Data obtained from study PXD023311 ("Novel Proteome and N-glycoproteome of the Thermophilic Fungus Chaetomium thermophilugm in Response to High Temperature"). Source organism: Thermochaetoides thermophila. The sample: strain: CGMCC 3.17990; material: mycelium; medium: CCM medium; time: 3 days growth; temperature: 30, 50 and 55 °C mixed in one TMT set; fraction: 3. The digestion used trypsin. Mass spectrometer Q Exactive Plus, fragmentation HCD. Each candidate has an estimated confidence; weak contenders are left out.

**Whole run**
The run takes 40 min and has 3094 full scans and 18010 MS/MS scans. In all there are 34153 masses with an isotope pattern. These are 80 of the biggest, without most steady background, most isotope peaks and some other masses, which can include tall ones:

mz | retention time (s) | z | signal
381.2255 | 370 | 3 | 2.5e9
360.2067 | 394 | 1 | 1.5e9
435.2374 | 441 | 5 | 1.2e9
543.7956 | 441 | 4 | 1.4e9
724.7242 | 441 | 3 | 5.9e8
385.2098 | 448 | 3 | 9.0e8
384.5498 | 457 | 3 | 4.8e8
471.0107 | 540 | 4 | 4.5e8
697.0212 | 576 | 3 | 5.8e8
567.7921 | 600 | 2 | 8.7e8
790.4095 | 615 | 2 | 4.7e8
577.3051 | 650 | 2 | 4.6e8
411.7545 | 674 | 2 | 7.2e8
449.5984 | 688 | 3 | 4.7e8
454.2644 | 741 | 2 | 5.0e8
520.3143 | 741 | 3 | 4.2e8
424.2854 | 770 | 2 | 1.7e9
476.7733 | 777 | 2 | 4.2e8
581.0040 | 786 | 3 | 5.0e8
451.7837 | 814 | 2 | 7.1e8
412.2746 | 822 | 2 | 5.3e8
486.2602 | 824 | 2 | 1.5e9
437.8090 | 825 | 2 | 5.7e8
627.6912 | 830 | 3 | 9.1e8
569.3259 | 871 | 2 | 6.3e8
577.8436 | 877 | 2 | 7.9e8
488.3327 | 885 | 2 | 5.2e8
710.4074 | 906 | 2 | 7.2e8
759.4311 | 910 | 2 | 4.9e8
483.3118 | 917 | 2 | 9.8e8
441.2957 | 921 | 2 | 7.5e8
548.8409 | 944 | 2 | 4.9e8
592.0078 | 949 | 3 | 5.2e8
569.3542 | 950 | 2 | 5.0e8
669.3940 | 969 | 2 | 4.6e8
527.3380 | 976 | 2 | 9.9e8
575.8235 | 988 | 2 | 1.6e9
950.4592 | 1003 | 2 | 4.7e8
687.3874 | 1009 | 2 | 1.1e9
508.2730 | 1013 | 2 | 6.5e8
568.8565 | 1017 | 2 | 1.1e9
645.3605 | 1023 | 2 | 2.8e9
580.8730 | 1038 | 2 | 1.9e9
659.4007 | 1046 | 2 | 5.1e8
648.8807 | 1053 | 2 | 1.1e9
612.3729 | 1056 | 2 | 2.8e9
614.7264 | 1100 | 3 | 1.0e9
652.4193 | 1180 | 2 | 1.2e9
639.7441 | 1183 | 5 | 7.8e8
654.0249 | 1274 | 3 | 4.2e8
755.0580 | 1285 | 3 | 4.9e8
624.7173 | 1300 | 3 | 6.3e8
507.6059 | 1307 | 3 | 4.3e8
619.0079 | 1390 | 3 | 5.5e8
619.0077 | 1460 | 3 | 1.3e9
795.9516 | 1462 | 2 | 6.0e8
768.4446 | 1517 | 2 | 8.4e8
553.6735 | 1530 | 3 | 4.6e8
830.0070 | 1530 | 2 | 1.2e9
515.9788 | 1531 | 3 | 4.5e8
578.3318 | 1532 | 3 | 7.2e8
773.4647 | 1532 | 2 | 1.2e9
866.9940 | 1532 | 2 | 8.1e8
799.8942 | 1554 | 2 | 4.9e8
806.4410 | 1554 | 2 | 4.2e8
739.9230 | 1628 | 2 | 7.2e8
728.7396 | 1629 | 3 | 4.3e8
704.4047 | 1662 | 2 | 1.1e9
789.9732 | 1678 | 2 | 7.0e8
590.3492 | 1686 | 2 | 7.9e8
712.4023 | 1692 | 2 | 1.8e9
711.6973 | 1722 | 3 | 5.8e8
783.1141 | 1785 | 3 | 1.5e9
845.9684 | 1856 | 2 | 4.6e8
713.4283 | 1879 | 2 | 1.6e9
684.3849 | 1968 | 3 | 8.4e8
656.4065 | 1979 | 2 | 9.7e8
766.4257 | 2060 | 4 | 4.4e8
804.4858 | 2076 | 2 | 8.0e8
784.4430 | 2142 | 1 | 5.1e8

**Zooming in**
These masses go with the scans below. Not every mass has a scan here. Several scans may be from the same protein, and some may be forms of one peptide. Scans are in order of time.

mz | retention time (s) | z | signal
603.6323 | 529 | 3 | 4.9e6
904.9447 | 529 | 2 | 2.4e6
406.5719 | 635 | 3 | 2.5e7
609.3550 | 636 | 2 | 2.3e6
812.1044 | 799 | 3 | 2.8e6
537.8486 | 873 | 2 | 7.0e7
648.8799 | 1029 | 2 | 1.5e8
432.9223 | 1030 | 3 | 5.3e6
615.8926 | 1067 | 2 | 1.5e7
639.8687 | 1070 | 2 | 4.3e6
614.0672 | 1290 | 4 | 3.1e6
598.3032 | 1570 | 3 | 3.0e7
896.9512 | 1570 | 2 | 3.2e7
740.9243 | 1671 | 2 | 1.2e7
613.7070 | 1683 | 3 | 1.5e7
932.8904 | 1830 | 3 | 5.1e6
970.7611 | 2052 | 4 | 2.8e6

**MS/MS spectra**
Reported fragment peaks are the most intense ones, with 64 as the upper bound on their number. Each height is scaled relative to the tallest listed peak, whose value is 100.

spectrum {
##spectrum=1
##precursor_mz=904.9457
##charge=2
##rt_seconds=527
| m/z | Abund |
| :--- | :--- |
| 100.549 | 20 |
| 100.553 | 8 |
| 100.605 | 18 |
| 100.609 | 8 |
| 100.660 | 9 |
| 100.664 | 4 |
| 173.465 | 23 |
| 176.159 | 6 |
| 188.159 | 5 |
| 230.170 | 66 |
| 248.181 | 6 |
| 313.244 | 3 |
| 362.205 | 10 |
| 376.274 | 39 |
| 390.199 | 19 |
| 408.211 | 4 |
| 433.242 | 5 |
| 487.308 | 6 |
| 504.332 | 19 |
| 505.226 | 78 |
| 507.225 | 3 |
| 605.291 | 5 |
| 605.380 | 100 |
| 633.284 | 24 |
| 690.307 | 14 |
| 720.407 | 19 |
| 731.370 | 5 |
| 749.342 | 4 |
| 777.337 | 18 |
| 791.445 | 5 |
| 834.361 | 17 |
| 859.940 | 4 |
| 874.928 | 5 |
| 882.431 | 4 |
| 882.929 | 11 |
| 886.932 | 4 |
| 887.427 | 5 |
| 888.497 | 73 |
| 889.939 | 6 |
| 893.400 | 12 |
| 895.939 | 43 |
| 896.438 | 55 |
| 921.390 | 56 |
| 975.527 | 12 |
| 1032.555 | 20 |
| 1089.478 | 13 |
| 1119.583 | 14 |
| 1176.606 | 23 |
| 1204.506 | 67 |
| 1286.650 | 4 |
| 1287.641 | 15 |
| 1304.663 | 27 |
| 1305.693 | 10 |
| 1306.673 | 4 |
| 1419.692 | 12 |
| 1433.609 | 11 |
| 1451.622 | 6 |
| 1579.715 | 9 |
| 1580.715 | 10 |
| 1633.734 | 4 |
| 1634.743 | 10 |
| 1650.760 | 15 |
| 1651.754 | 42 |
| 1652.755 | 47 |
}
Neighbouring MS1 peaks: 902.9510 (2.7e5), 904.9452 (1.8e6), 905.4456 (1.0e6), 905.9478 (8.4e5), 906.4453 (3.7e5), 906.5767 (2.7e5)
Candidate peptides:
- [TMT6plex]-C[Carbamidomethyl]DQGSGSPADTQK[TMT6plex]: confident, 99%
Labelled peaks: {"605.380": "y3", "505.226": "b2", "888.497": "y6", "1204.506": "b10", "230.170": "intact tag", "921.390": "b7", "896.438": "precursor-NH3²⁺", "895.939": "precursor-H2O²⁺", "376.274": "y1", "1304.663": "y11", "633.284": "b3", "1176.606": "y10", "1032.555": "y8", "390.199": "b1", "720.407": "y4", "504.332": "y2", "777.337": "b5", "834.361": "b6", "1287.641": "y11-NH3", "1119.583": "y9", "690.307": "b4", "1089.478": "b9", "1419.692": "y12", "893.400": "a7", "975.527": "y7", "1433.609": "b12", "362.205": "a1", "487.308": "y2-NH3", "605.291": "a3", "791.445": "y5", "749.342": "a5", "1286.650": "y11-H2O"}

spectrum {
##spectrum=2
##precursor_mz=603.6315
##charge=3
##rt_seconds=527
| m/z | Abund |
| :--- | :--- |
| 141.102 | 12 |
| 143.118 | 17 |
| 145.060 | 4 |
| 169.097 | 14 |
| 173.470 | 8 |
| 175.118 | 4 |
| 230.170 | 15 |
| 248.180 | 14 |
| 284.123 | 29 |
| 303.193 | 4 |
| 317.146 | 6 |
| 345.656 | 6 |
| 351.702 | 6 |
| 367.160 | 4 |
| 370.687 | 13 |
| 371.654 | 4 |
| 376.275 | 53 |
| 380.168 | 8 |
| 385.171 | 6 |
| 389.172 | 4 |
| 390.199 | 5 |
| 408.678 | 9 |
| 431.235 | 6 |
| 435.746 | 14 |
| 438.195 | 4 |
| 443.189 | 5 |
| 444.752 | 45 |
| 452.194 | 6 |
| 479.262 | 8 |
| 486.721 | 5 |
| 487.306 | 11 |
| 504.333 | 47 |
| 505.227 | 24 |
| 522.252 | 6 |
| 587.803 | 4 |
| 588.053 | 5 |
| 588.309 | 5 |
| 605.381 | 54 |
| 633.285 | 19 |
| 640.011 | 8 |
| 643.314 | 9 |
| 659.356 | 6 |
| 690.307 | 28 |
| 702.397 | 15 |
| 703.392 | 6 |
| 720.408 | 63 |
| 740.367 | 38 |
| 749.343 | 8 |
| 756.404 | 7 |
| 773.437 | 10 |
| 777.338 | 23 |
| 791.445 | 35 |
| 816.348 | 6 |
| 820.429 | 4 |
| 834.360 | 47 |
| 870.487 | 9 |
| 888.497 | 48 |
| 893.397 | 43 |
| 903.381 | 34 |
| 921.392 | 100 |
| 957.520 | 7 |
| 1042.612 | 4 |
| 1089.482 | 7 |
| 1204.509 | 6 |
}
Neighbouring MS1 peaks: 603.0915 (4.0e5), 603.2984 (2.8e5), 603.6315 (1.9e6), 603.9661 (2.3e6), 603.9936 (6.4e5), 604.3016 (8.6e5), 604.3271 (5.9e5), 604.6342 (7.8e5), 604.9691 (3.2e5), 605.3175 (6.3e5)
Same neutral mass as scan 1, at another charge and at about the same time. Shared peaks include that scan's b9, b10, y1, y2, y3, y4, y5 and y6.
Candidate peptides:
- [TMT6plex]-C[Carbamidomethyl]DQGSGSPADTQK[TMT6plex]: confident, 99%
Labelled peaks: {"921.392": "b7", "720.408": "y4", "605.381": "y3", "376.275": "y1", "888.497": "y6", "504.333": "y2", "834.360": "b6", "444.752": "y6²⁺", "893.397": "a7", "791.445": "y5", "903.381": "b7-H2O", "284.123": "internal-PAD", "690.307": "b4", "505.227": "b2", "777.338": "b5", "633.285": "b3", "230.170": "intact tag", "702.397": "y4-H2O", "435.746": "y6-H2O²⁺", "169.097": "internal-PA", "141.102": "internal-PA-CO", "487.306": "y2-NH3", "773.437": "y5-H2O", "870.487": "y6-H2O", "479.262": "y7-H2O²⁺", "749.343": "a5", "957.520": "y7-H2O", "1089.482": "b9", "351.702": "y4-H2O²⁺", "1204.509": "b10", "385.171": "internal-PADT", "816.348": "b6-H2O", "390.199": "b1", "303.193": "y3²⁺", "145.060": "internal-GS"}

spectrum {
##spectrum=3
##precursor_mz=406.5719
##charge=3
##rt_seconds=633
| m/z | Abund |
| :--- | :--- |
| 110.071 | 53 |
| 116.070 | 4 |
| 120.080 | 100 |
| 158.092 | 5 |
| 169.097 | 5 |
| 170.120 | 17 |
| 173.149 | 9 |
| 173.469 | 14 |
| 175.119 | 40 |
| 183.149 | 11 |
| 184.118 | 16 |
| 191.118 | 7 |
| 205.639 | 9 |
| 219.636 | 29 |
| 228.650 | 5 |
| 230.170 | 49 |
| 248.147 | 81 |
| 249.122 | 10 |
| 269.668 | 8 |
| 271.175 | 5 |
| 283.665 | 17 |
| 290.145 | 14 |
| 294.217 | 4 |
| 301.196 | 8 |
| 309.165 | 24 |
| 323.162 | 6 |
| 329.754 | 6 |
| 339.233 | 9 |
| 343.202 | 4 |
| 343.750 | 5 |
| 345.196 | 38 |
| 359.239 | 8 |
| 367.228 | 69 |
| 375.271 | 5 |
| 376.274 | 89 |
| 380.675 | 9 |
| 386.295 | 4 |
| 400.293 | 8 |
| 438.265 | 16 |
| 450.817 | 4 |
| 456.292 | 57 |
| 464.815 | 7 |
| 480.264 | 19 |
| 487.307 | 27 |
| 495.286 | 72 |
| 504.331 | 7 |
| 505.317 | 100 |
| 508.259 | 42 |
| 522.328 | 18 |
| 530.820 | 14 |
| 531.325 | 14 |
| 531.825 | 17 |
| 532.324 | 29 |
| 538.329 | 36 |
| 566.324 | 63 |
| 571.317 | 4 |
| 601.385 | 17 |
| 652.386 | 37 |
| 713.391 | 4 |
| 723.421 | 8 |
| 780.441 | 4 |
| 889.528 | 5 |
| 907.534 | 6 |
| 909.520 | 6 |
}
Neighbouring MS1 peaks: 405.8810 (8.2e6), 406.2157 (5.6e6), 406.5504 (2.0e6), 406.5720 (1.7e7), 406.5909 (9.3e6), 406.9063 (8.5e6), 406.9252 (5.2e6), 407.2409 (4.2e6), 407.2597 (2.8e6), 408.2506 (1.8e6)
Candidate peptides:
- [TMT6plex]-HAGAFEK[TMT6plex]: confident, 99%
Labelled peaks: {"505.317": "y2", "120.080": "F immonium", "376.274": "y1", "248.147": "b3²⁺", "495.286": "b3", "367.228": "b1", "566.324": "b4", "110.071": "H immonium", "230.170": "intact tag", "652.386": "y3", "538.329": "a4", "219.636": "b2²⁺", "487.307": "y2-H2O", "283.665": "b4²⁺", "184.118": "b1²⁺", "438.265": "b2", "339.233": "a1", "723.421": "y4", "780.441": "y5", "713.391": "b5"}

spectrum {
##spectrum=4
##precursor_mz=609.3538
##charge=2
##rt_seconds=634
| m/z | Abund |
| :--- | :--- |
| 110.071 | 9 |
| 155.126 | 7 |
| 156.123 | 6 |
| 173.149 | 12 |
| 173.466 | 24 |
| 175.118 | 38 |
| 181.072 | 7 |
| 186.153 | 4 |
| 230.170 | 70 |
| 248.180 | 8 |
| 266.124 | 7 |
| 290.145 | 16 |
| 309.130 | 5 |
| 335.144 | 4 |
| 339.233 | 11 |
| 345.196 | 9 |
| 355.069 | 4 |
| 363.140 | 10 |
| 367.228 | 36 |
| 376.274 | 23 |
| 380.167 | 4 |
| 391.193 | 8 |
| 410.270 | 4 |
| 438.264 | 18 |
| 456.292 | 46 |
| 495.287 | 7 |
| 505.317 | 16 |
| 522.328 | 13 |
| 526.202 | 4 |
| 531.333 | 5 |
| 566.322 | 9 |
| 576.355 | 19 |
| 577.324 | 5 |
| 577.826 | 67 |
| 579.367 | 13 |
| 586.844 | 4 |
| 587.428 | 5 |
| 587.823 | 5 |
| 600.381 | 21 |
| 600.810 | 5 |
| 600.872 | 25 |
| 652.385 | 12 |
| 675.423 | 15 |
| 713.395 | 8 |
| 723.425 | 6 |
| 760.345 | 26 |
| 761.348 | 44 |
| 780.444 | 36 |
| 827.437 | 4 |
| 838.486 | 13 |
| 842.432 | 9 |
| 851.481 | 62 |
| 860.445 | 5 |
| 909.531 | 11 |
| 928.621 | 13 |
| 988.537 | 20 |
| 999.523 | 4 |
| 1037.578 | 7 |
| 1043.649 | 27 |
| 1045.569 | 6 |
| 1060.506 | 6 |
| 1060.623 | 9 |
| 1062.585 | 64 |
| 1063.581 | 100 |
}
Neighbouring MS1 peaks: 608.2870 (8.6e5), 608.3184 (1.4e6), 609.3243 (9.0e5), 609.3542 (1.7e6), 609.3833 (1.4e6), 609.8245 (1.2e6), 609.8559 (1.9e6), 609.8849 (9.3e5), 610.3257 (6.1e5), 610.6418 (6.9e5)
The same neutral mass as scan 3, at another charge and at about the same time. Shared peaks include scan 3's b3, b4, b5, y1, y2, y3, y4 and y5.
Candidate peptides:
- [TMT6plex]-HAGAFEK[TMT6plex]: confident, 99%
Labelled peaks: {"230.170": "intact tag", "851.481": "y6", "780.444": "y5", "367.228": "b1", "376.274": "y1", "438.264": "b2", "505.317": "y2", "652.385": "y3", "339.233": "a1", "110.071": "H immonium", "566.322": "b4", "842.432": "b6", "713.395": "b5", "495.287": "b3", "723.425": "y4", "410.270": "a2"}

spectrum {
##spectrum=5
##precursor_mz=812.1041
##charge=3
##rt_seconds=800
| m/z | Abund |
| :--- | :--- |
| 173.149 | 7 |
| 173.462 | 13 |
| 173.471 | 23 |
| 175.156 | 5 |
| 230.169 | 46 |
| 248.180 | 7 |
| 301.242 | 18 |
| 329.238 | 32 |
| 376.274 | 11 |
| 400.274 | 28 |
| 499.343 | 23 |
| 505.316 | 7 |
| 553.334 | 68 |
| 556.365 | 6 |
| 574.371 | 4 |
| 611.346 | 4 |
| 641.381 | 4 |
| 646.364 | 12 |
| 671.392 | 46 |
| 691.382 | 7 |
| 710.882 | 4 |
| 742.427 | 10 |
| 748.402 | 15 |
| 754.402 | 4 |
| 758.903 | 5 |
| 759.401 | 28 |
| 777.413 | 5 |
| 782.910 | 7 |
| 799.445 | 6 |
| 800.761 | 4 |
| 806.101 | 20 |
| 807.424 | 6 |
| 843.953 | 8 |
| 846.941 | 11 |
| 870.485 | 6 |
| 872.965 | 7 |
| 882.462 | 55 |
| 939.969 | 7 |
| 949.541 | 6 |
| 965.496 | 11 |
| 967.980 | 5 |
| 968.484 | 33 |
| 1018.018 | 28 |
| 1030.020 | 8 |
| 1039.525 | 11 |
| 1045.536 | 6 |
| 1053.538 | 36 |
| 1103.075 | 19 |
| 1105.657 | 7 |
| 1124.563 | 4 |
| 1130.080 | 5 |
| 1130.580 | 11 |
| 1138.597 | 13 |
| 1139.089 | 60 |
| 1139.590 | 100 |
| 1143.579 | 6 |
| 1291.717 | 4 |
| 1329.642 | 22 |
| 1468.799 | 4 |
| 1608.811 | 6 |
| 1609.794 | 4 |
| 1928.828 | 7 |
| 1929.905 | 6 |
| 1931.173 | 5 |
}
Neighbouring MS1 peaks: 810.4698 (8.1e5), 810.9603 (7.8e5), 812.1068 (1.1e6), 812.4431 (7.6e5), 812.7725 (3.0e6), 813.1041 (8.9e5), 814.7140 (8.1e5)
Candidate peptides:
- [TMT6plex]-VAVGDAGAGSEADK[TMT6plex]GGEEK[TMT6plex]: confident, 99%
Labelled peaks: {"553.334": "y6²⁺", "882.462": "y14²⁺", "671.392": "b5", "230.169": "intact tag", "1053.538": "y18²⁺", "968.484": "y16²⁺", "329.238": "b1", "1018.018": "y17²⁺", "400.274": "b2", "499.343": "b3", "1329.642": "b13", "806.101": "precursor-H2O³⁺", "301.242": "a1", "748.402": "y5", "646.364": "y8²⁺", "376.274": "y1", "846.941": "y13²⁺", "965.496": "b17²⁺", "742.427": "b6", "1030.020": "b18²⁺", "843.953": "b14²⁺", "782.910": "y11²⁺", "691.382": "y4", "505.316": "y2", "939.969": "y15²⁺", "1105.657": "y6", "1143.579": "b11", "870.485": "b8", "799.445": "b7", "556.365": "b4", "754.402": "y10²⁺", "1291.717": "y8", "710.882": "y9²⁺"}

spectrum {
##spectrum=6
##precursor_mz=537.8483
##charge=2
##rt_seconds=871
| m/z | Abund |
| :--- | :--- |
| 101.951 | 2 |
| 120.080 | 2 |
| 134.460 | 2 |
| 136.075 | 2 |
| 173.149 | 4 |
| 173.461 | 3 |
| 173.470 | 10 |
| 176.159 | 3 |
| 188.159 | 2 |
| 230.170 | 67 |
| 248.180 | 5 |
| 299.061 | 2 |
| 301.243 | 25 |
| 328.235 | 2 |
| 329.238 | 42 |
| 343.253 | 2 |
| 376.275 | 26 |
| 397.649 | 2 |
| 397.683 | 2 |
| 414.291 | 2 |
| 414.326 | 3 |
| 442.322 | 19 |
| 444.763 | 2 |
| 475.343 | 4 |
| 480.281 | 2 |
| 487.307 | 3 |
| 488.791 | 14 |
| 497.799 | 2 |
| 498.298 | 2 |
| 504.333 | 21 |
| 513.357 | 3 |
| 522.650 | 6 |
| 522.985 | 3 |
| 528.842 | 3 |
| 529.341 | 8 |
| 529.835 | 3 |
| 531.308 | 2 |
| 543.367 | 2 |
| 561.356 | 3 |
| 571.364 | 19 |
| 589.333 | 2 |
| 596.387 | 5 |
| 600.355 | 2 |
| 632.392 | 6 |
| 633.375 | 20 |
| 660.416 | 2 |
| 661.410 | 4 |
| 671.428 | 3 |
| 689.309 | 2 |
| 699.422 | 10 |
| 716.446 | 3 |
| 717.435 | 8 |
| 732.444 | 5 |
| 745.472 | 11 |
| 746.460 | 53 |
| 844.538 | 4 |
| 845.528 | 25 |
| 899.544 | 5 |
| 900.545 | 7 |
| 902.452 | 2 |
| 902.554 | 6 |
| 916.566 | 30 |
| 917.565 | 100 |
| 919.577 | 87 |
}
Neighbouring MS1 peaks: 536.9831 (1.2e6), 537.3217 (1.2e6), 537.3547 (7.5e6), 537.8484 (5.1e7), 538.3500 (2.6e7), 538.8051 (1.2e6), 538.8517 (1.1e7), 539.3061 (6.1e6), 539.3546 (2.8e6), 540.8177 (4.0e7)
Candidate peptides: unidentified

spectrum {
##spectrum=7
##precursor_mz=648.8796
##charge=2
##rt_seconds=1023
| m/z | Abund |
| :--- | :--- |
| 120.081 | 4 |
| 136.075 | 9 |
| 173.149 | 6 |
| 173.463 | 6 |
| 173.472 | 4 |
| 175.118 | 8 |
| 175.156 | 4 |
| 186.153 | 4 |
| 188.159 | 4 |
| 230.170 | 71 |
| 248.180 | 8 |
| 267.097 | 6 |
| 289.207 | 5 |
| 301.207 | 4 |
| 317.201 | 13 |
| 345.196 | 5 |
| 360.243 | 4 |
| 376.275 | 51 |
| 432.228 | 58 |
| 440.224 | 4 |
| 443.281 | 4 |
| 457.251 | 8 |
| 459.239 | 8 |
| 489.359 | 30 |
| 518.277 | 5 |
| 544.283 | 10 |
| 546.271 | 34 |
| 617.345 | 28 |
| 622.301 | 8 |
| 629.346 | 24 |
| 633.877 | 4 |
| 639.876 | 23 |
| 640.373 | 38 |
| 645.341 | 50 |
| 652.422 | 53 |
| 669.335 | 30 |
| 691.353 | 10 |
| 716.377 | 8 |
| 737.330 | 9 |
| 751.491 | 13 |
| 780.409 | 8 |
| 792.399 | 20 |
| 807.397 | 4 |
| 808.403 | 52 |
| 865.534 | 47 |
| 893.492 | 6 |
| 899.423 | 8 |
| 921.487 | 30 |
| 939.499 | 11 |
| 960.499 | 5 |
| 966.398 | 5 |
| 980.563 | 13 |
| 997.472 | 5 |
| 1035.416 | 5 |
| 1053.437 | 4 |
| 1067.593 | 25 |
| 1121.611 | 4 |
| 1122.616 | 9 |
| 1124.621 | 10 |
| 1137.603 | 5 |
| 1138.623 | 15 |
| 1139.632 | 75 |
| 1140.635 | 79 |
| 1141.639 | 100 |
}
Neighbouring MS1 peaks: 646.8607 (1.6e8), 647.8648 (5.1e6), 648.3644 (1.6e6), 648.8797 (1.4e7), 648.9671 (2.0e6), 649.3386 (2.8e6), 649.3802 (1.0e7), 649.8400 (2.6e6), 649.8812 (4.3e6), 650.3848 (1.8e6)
Candidate peptides:
- [TMT6plex]-SDNVYLK[TMT6plex]: confident, 99%
Labelled peaks: {"230.170": "intact tag", "432.228": "b2", "652.422": "y3", "808.403": "b5", "376.275": "y1", "645.341": "b4", "865.534": "y5", "640.373": "precursor-NH3²⁺", "546.271": "b3", "921.487": "b6", "489.359": "y2", "617.345": "a4", "639.876": "precursor-H2O²⁺", "751.491": "y4", "317.201": "b1", "980.563": "y6", "136.075": "Y immonium", "780.409": "a5", "893.492": "a6", "518.277": "a3", "289.207": "a1"}
Another precursor seems to contribute: [TMT6plex]-AAAADSPFYR, 2+, precursor 649.34. Ions: y1 175.118, b3 443.281, b5 629.346, y5 669.335, b6 716.377, b8 960.499, y9 997.472

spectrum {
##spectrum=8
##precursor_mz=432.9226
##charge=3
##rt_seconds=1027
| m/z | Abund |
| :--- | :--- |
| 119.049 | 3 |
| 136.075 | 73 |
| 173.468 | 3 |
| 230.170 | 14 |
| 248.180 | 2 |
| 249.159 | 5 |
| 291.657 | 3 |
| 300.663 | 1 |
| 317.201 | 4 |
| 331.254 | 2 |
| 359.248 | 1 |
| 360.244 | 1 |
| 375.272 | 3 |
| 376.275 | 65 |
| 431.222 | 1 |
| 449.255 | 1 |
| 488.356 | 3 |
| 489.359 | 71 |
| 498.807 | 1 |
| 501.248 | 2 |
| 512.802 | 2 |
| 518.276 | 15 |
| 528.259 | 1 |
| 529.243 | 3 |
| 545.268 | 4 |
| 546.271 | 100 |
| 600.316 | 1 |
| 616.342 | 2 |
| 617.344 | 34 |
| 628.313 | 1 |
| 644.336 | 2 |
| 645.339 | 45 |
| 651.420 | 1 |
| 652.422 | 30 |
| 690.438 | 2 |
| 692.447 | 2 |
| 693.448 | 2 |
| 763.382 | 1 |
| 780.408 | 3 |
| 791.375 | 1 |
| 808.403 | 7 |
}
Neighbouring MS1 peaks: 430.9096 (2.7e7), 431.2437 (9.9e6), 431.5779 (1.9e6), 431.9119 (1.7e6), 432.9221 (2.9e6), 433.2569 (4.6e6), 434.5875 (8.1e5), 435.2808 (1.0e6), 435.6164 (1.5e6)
The same neutral mass as scan 7, at another charge and at about the same time. The peaks in common include scan 7's b1, b3, b4, b5, y1, y2 and y3.
Candidate peptides:
- [TMT6plex]-SDNVYLK[TMT6plex]: confident, 98%
Labelled peaks: {"546.271": "b3", "136.075": "Y immonium", "489.359": "y2", "376.275": "y1", "645.339": "b4", "617.344": "a4", "652.422": "y3", "518.276": "a3", "230.170": "intact tag", "808.403": "b5", "317.201": "b1", "780.408": "a5", "529.243": "b3-NH3", "628.313": "b4-NH3", "359.248": "y1-NH3", "528.259": "b3-H2O", "791.375": "b5-NH3"}

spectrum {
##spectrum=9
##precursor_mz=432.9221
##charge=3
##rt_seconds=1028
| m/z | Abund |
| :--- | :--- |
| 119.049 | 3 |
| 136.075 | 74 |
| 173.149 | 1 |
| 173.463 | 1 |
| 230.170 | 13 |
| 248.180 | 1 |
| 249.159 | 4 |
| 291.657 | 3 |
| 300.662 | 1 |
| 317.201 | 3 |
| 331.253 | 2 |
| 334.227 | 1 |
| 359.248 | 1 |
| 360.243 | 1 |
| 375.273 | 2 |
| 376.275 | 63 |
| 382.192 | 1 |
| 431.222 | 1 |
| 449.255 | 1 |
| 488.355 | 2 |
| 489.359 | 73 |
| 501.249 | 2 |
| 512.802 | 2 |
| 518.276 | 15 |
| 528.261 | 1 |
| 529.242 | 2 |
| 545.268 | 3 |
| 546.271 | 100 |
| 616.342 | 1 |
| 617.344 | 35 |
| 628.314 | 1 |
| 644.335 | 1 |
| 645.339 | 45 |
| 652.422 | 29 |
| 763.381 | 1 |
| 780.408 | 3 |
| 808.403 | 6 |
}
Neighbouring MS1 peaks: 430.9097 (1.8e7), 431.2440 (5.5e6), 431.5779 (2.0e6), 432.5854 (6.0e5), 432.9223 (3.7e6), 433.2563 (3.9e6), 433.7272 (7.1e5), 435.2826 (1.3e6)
Same neutral mass as scan 7, at another charge and at about the same time. The peaks in common include that scan's b1, b3, b4, b5, y1, y2 and y3.
Candidate peptides:
- [TMT6plex]-SDNVYLK[TMT6plex]: confident, 98%
Labelled peaks: {"546.271": "b3", "136.075": "Y immonium", "489.359": "y2", "376.275": "y1", "645.339": "b4", "617.344": "a4", "652.422": "y3", "518.276": "a3", "230.170": "intact tag", "808.403": "b5", "317.201": "b1", "780.408": "a5", "529.242": "b3-NH3", "359.248": "y1-NH3", "528.261": "b3-H2O", "628.314": "b4-NH3"}

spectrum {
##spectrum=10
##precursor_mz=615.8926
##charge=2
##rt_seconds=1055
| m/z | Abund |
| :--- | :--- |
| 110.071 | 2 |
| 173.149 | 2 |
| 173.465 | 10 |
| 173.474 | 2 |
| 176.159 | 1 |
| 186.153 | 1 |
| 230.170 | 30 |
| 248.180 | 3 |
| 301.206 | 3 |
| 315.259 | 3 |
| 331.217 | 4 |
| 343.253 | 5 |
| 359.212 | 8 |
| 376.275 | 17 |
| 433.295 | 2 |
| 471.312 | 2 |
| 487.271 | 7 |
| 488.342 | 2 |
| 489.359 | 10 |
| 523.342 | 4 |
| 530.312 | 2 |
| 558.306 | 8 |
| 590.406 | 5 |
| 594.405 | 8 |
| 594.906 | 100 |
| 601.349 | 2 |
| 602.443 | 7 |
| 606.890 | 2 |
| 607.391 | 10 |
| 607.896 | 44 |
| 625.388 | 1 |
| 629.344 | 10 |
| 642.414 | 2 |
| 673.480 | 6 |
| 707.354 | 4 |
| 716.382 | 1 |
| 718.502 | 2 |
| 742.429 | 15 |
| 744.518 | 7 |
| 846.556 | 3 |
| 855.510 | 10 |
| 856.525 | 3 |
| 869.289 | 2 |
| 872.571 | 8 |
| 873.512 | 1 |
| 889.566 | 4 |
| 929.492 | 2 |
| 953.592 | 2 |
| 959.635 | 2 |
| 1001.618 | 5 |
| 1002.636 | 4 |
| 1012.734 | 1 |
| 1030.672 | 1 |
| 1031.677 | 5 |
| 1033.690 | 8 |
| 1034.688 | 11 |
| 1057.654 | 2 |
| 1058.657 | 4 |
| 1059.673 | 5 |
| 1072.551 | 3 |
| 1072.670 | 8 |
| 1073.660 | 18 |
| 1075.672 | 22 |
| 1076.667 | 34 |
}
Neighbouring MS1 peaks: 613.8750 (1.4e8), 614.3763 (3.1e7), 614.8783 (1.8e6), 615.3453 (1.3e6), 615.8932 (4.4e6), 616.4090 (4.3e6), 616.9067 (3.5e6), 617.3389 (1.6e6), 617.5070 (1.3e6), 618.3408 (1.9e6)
Candidate peptides:
- [TMT6plex]-EQAALLK[TMT6plex]: confident, 99%
Labelled peaks: {"230.170": "intact tag", "376.275": "y1", "742.429": "b5", "489.359": "y2", "629.344": "b4", "855.510": "b6", "872.571": "y6", "558.306": "b3", "359.212": "b1", "602.443": "y3", "487.271": "b2", "744.518": "y5", "673.480": "y4", "331.217": "a1", "530.312": "a3", "606.890": "precursor-H2O²⁺", "601.349": "a4"}

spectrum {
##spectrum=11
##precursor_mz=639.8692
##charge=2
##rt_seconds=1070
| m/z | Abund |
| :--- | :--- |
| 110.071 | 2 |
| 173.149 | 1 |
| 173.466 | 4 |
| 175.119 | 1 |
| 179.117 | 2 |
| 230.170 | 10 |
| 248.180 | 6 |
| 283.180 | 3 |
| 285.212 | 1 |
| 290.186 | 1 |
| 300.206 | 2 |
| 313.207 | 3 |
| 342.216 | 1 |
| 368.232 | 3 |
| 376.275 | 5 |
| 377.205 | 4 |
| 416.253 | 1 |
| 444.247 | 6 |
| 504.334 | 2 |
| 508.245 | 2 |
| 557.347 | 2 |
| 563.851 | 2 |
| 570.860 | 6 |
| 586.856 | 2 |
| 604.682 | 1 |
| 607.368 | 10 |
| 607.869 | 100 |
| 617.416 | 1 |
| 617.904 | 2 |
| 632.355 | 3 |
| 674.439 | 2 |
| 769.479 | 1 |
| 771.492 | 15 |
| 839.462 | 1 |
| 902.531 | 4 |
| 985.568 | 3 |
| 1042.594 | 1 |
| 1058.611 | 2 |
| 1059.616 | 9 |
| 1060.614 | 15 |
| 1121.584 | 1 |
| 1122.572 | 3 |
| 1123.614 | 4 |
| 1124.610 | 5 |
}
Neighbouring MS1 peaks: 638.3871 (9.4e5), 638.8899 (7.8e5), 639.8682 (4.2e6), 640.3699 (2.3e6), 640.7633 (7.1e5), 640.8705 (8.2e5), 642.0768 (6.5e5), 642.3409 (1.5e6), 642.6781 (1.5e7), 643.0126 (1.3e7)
Candidate peptides:
- [TMT6plex]-M[Oxidation]MPGLQK[TMT6plex]: probable, 90%
Labelled peaks: {"607.869": "precursor-CH4SO²⁺", "771.492": "y5", "230.170": "intact tag", "444.247": "b2-CH4SO", "376.275": "y1", "902.531": "y6", "377.205": "b1", "508.245": "b2", "504.334": "y2", "674.439": "y4", "839.462": "b6-CH4SO", "617.416": "y3"}

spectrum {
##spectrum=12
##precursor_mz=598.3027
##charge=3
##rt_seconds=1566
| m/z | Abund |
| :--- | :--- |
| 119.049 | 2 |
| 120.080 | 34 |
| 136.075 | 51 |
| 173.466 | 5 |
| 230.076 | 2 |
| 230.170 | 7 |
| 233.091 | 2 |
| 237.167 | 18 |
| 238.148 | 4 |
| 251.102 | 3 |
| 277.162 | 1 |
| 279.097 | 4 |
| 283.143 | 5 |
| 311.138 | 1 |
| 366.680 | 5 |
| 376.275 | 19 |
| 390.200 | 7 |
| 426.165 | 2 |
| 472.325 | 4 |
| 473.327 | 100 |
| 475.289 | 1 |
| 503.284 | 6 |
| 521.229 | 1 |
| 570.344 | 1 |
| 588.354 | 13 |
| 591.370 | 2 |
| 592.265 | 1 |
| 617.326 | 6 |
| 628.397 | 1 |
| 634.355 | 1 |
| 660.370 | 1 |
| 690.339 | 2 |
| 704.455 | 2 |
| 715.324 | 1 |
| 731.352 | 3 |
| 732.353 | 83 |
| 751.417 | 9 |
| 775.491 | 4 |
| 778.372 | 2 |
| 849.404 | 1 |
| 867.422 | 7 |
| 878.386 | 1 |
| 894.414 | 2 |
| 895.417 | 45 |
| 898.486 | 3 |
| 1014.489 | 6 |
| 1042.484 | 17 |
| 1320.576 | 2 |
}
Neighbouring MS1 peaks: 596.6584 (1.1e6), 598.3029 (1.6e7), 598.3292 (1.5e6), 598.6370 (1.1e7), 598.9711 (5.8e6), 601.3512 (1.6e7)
Candidate peptides:
- [TMT6plex]-C[Carbamidomethyl]INDYFYDPK[TMT6plex]: confident, 99%
Labelled peaks: {"473.327": "y2", "732.353": "b4", "136.075": "Y immonium", "895.417": "b5", "120.080": "F immonium", "376.275": "y1", "237.167": "y2²⁺", "1042.484": "b6", "588.354": "y3", "751.417": "y4", "230.170": "intact tag", "390.200": "b1", "867.422": "a5", "503.284": "b2", "617.326": "b3", "1014.489": "a6", "283.143": "internal-YF-CO", "279.097": "internal-DY", "251.102": "internal-DY-CO", "898.486": "y5", "426.165": "internal-DYF", "1320.576": "b8", "230.076": "internal-ND", "311.138": "internal-YF", "475.289": "a2", "715.324": "b4-NH3", "878.386": "b5-NH3", "570.344": "y3-H2O"}
Another precursor seems to contribute: [TMT6plex]-TIFLAPAASVASSDGR, 3+, precursor 598.00. Ions: y5 521.229, b3 591.370, y6 592.265, b4 704.455, b5 775.491, y8 778.372, y9 849.404

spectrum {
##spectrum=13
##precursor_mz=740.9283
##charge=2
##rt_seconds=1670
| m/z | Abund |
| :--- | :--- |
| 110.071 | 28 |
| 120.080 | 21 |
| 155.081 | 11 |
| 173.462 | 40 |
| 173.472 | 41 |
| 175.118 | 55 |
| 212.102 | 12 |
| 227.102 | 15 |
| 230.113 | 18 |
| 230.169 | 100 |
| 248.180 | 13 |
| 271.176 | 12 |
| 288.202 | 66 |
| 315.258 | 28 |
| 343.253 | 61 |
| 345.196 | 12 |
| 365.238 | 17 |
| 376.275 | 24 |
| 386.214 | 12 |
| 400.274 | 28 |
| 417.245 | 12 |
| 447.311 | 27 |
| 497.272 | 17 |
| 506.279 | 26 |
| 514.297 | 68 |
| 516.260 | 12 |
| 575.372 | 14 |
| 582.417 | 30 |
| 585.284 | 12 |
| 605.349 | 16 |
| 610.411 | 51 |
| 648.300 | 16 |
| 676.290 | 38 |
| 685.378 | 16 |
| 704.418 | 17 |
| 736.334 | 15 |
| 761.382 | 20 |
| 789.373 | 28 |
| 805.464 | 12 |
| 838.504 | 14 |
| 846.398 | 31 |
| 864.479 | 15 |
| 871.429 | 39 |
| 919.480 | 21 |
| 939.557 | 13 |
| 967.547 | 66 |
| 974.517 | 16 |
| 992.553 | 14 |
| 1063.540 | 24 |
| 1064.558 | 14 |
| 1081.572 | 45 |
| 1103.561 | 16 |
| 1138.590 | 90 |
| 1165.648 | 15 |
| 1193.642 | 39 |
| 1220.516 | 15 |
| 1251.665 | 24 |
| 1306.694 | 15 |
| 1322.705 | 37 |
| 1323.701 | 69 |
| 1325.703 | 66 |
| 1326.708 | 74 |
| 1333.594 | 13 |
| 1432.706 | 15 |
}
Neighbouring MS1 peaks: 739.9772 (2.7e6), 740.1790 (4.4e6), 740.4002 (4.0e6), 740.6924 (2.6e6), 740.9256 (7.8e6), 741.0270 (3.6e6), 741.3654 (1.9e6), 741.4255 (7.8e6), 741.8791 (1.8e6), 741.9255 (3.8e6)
Candidate peptides:
- [TMT6plex]-LGPLPMEPELR: probable, 90%
Labelled peaks: {"230.169": "intact tag", "1138.590": "y10", "514.297": "y4", "967.547": "b7", "288.202": "y2", "343.253": "b1", "175.118": "y1", "610.411": "b4", "1081.572": "y9", "1193.642": "b9", "871.429": "y7", "582.417": "a4", "315.258": "a1", "400.274": "b2", "497.272": "y4-NH3", "1165.648": "a9", "838.504": "b6", "939.557": "a7", "417.245": "y3", "271.176": "y2-NH3"}

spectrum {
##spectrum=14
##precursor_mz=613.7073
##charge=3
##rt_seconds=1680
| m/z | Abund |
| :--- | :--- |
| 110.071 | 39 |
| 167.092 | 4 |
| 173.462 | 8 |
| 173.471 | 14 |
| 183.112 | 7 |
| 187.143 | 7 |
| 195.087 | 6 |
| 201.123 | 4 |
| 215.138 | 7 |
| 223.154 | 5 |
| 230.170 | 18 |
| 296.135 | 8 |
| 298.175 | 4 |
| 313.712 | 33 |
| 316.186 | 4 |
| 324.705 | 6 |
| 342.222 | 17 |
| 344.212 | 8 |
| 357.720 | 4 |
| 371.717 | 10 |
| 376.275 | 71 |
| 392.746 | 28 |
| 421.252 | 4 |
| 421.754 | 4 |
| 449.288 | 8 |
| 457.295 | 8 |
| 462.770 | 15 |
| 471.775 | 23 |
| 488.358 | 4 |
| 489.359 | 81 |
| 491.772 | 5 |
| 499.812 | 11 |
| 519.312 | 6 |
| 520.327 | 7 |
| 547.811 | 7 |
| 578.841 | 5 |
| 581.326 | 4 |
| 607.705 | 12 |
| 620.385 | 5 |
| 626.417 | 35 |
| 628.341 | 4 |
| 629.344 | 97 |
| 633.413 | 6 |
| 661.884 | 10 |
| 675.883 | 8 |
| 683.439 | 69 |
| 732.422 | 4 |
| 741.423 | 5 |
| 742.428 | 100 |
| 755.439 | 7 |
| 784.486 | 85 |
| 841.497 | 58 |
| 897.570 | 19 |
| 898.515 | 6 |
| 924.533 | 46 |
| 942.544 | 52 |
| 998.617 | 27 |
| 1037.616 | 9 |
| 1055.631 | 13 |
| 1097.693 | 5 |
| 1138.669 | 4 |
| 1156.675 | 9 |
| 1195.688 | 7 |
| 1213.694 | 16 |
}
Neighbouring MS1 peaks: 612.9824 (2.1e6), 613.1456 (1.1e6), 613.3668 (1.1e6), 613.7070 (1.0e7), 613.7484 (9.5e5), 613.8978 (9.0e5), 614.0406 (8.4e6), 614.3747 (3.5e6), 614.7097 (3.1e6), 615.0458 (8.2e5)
Candidate peptides:
- [TMT6plex]-NLGDIVTITGHLK[TMT6plex]: confident, 99%
Labelled peaks: {"742.428": "b5", "629.344": "b4", "784.486": "y5", "489.359": "y2", "376.275": "y1", "683.439": "y4", "841.497": "b6", "942.544": "b7", "924.533": "b7-H2O", "110.071": "H immonium", "626.417": "y3", "313.712": "y3²⁺", "392.746": "y5²⁺", "998.617": "y7", "897.570": "y6", "230.170": "intact tag", "342.222": "y4²⁺", "1213.694": "b10", "1055.631": "b8", "607.705": "precursor-H2O³⁺", "499.812": "y7²⁺", "1037.616": "b8-H2O", "1156.675": "b9", "344.212": "b1", "449.288": "y6²⁺", "675.883": "b11²⁺", "296.135": "internal-TGH", "457.295": "b2", "187.143": "internal-TI-CO", "183.112": "internal-VT-H2O", "215.138": "internal-TI", "1195.688": "b10-H2O", "195.087": "internal-GH", "1097.693": "y8", "167.092": "internal-GH-CO", "298.175": "internal-TIT-H2O", "201.123": "internal-VT", "732.422": "b12²⁺", "1138.669": "b9-H2O", "316.186": "internal-TIT"}

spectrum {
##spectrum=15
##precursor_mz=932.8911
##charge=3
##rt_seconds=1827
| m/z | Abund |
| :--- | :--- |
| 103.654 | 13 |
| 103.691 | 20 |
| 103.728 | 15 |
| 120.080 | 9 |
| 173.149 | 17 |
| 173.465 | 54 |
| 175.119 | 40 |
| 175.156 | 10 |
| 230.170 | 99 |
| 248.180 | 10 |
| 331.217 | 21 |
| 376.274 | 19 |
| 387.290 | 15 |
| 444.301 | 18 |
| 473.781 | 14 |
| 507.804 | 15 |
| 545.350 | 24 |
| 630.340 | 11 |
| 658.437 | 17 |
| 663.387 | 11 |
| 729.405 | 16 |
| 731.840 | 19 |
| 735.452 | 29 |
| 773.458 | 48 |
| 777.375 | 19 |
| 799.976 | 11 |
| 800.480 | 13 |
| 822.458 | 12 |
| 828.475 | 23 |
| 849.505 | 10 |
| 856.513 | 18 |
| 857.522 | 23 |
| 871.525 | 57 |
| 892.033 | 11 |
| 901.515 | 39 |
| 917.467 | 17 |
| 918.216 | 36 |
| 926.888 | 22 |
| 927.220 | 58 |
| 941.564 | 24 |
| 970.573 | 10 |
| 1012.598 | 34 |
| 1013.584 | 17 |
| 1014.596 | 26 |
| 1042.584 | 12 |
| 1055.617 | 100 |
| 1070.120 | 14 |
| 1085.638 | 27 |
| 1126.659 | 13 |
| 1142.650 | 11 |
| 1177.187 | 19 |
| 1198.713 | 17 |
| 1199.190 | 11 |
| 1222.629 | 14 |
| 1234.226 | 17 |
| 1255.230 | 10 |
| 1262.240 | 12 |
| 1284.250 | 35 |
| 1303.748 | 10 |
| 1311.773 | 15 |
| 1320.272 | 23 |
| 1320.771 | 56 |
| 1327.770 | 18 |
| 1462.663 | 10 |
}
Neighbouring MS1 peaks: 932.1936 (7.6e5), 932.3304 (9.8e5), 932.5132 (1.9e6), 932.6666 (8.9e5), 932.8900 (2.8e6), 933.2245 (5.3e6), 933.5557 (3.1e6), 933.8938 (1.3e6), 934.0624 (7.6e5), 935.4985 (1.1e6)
Candidate peptides:
- [TMT6plex]-TLTLDQLALE[Carbamidomethyl]K[TMT6plex]PTGANTLLLR: likely, 75%
Labelled peaks: {"1055.617": "y10", "230.170": "intact tag", "927.220": "precursor-NH3³⁺", "871.525": "b11²⁺", "773.458": "b5", "175.119": "y1", "901.515": "b6", "1012.598": "y16²⁺", "1085.638": "b8", "1014.596": "b7", "545.350": "b3", "857.522": "y8", "926.888": "precursor-H2O³⁺", "331.217": "b1", "1177.187": "y19²⁺", "856.513": "y13²⁺", "444.301": "b2", "1198.713": "b9", "658.437": "b4", "1311.773": "b20²⁺", "1070.120": "y17²⁺", "1126.659": "y18²⁺", "800.480": "y12²⁺ iso1", "892.033": "y14²⁺", "799.976": "y12²⁺", "1255.230": "b19²⁺", "970.573": "b13²⁺"}

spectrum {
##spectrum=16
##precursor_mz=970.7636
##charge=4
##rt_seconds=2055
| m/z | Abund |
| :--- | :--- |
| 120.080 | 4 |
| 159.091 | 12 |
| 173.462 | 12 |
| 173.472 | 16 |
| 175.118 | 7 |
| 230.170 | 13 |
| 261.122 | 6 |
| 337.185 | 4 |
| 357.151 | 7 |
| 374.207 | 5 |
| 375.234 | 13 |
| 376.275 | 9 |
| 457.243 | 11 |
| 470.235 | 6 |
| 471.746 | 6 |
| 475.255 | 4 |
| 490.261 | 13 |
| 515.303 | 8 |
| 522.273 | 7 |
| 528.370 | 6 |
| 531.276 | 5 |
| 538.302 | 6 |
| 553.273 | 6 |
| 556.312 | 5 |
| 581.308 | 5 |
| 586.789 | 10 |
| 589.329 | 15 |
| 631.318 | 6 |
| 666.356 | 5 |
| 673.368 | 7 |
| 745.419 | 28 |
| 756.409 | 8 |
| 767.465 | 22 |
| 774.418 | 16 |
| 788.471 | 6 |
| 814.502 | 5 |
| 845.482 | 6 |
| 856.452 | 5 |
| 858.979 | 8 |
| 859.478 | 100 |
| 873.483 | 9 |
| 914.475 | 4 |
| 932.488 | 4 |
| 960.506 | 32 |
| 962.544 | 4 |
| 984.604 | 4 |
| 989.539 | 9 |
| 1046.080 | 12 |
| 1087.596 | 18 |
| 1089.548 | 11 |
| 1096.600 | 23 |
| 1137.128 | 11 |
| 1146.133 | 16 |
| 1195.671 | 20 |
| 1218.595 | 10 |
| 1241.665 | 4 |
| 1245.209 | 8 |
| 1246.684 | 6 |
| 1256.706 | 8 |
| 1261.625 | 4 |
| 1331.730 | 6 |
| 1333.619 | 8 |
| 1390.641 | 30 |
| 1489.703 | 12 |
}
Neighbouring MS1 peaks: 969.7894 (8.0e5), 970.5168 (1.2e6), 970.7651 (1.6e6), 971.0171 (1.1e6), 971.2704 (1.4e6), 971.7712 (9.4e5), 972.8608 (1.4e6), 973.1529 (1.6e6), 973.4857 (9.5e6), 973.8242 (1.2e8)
Candidate peptides:
- [TMT6plex]-VADSATWTEAVK[TMT6plex]PYITVVVGDEESQGVVDSLR with an M+1 precursor: confident, 99%
Labelled peaks: {"859.478": "b12²⁺", "960.506": "b7", "1390.641": "y13", "745.419": "y7", "1096.600": "b16²⁺", "1195.671": "b18²⁺", "1087.596": "b16-H2O²⁺", "774.418": "b6", "1146.133": "b17²⁺", "589.329": "y5", "490.261": "y4", "375.234": "y3", "230.170": "intact tag", "159.091": "W immonium", "1489.703": "y14", "1046.080": "b15²⁺", "1137.128": "b17-H2O²⁺", "1089.548": "y10", "1218.595": "y11", "989.539": "b14²⁺", "873.483": "y8", "1333.619": "y12", "1245.209": "b19²⁺", "756.409": "b6-H2O", "515.303": "b3", "673.368": "b5", "175.118": "y1", "528.370": "internal-AVK[TMT6plex]", "261.122": "internal-PY", "374.207": "internal-PYI", "856.452": "y8-NH3", "475.255": "internal-PYIT", "1261.625": "b10"}

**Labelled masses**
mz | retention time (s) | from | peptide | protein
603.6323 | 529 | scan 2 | [TMT6plex]-C[Carbamidomethyl]DQGSGSPADTQK[TMT6plex] | Uncharacterized protein (G0SDZ7)
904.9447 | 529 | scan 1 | [TMT6plex]-C[Carbamidomethyl]DQGSGSPADTQK[TMT6plex] | Uncharacterized protein (G0SDZ7)
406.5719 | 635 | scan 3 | [TMT6plex]-HAGAFEK[TMT6plex] | Elongation factor 3 (G0S468)
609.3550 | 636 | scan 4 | [TMT6plex]-HAGAFEK[TMT6plex] | Elongation factor 3 (G0S468)
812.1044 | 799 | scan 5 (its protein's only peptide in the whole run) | [TMT6plex]-VAVGDAGAGSEADK[TMT6plex]GGEEK[TMT6plex] | LYR family protein (G0S145) (rests on one peptide)
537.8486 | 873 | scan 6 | not assigned | -
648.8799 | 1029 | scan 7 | [TMT6plex]-SDNVYLK[TMT6plex] | Ribosomal protein L18-like protein (G0S9B5)
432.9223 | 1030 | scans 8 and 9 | [TMT6plex]-SDNVYLK[TMT6plex] | Ribosomal protein L18-like protein (G0S9B5)
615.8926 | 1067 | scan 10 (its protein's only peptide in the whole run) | [TMT6plex]-EQAALLK[TMT6plex] | Striatin N-terminal domain-containing protein (G0RYQ9) (rests on one peptide)
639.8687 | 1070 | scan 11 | [TMT6plex]-M[Oxidation]MPGLQK[TMT6plex] | Elongation factor 3 (G0S468)
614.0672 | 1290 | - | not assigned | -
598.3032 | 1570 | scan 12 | [TMT6plex]-C[Carbamidomethyl]INDYFYDPK[TMT6plex] | Uncharacterized protein (G0SDZ7)
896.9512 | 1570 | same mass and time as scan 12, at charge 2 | [TMT6plex]-C[Carbamidomethyl]INDYFYDPK[TMT6plex] | Uncharacterized protein (G0SDZ7)
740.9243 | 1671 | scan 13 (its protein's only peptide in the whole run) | [TMT6plex]-LGPLPMEPELR | Transcription initiation factor TFIID subunit-like protein (G0SH10) (rests on one peptide)
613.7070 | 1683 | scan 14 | [TMT6plex]-NLGDIVTITGHLK[TMT6plex] | Elongation factor 3 (G0S468)
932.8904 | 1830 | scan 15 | [TMT6plex]-TLTLDQLALE[Carbamidomethyl]K[TMT6plex]PTGANTLLLR (uncertain) | Ribosomal protein L18-like protein (G0S9B5), if the peptide is right
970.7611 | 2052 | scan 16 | [TMT6plex]-VADSATWTEAVK[TMT6plex]PYITVVVGDEESQGVVDSLR with an M+1 precursor | Elongation factor 3 (G0S468)

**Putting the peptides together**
- Scans 1, 2 and 12: 2 peptides of Uncharacterized protein (CTHT_0053570, G0SDZ7, Chaetomium thermophilum). These scans cover residues 75-87 and 95-104 of its 195 residues.
- Scans 3, 4, 11, 14 and 16: 4 peptides of Elongation factor 3 (CTHT_0030910, G0S468, Chaetomium thermophilum). These scans cover residues 303-309, 346-358, 365-371 and 391-422 of its 1062 residues.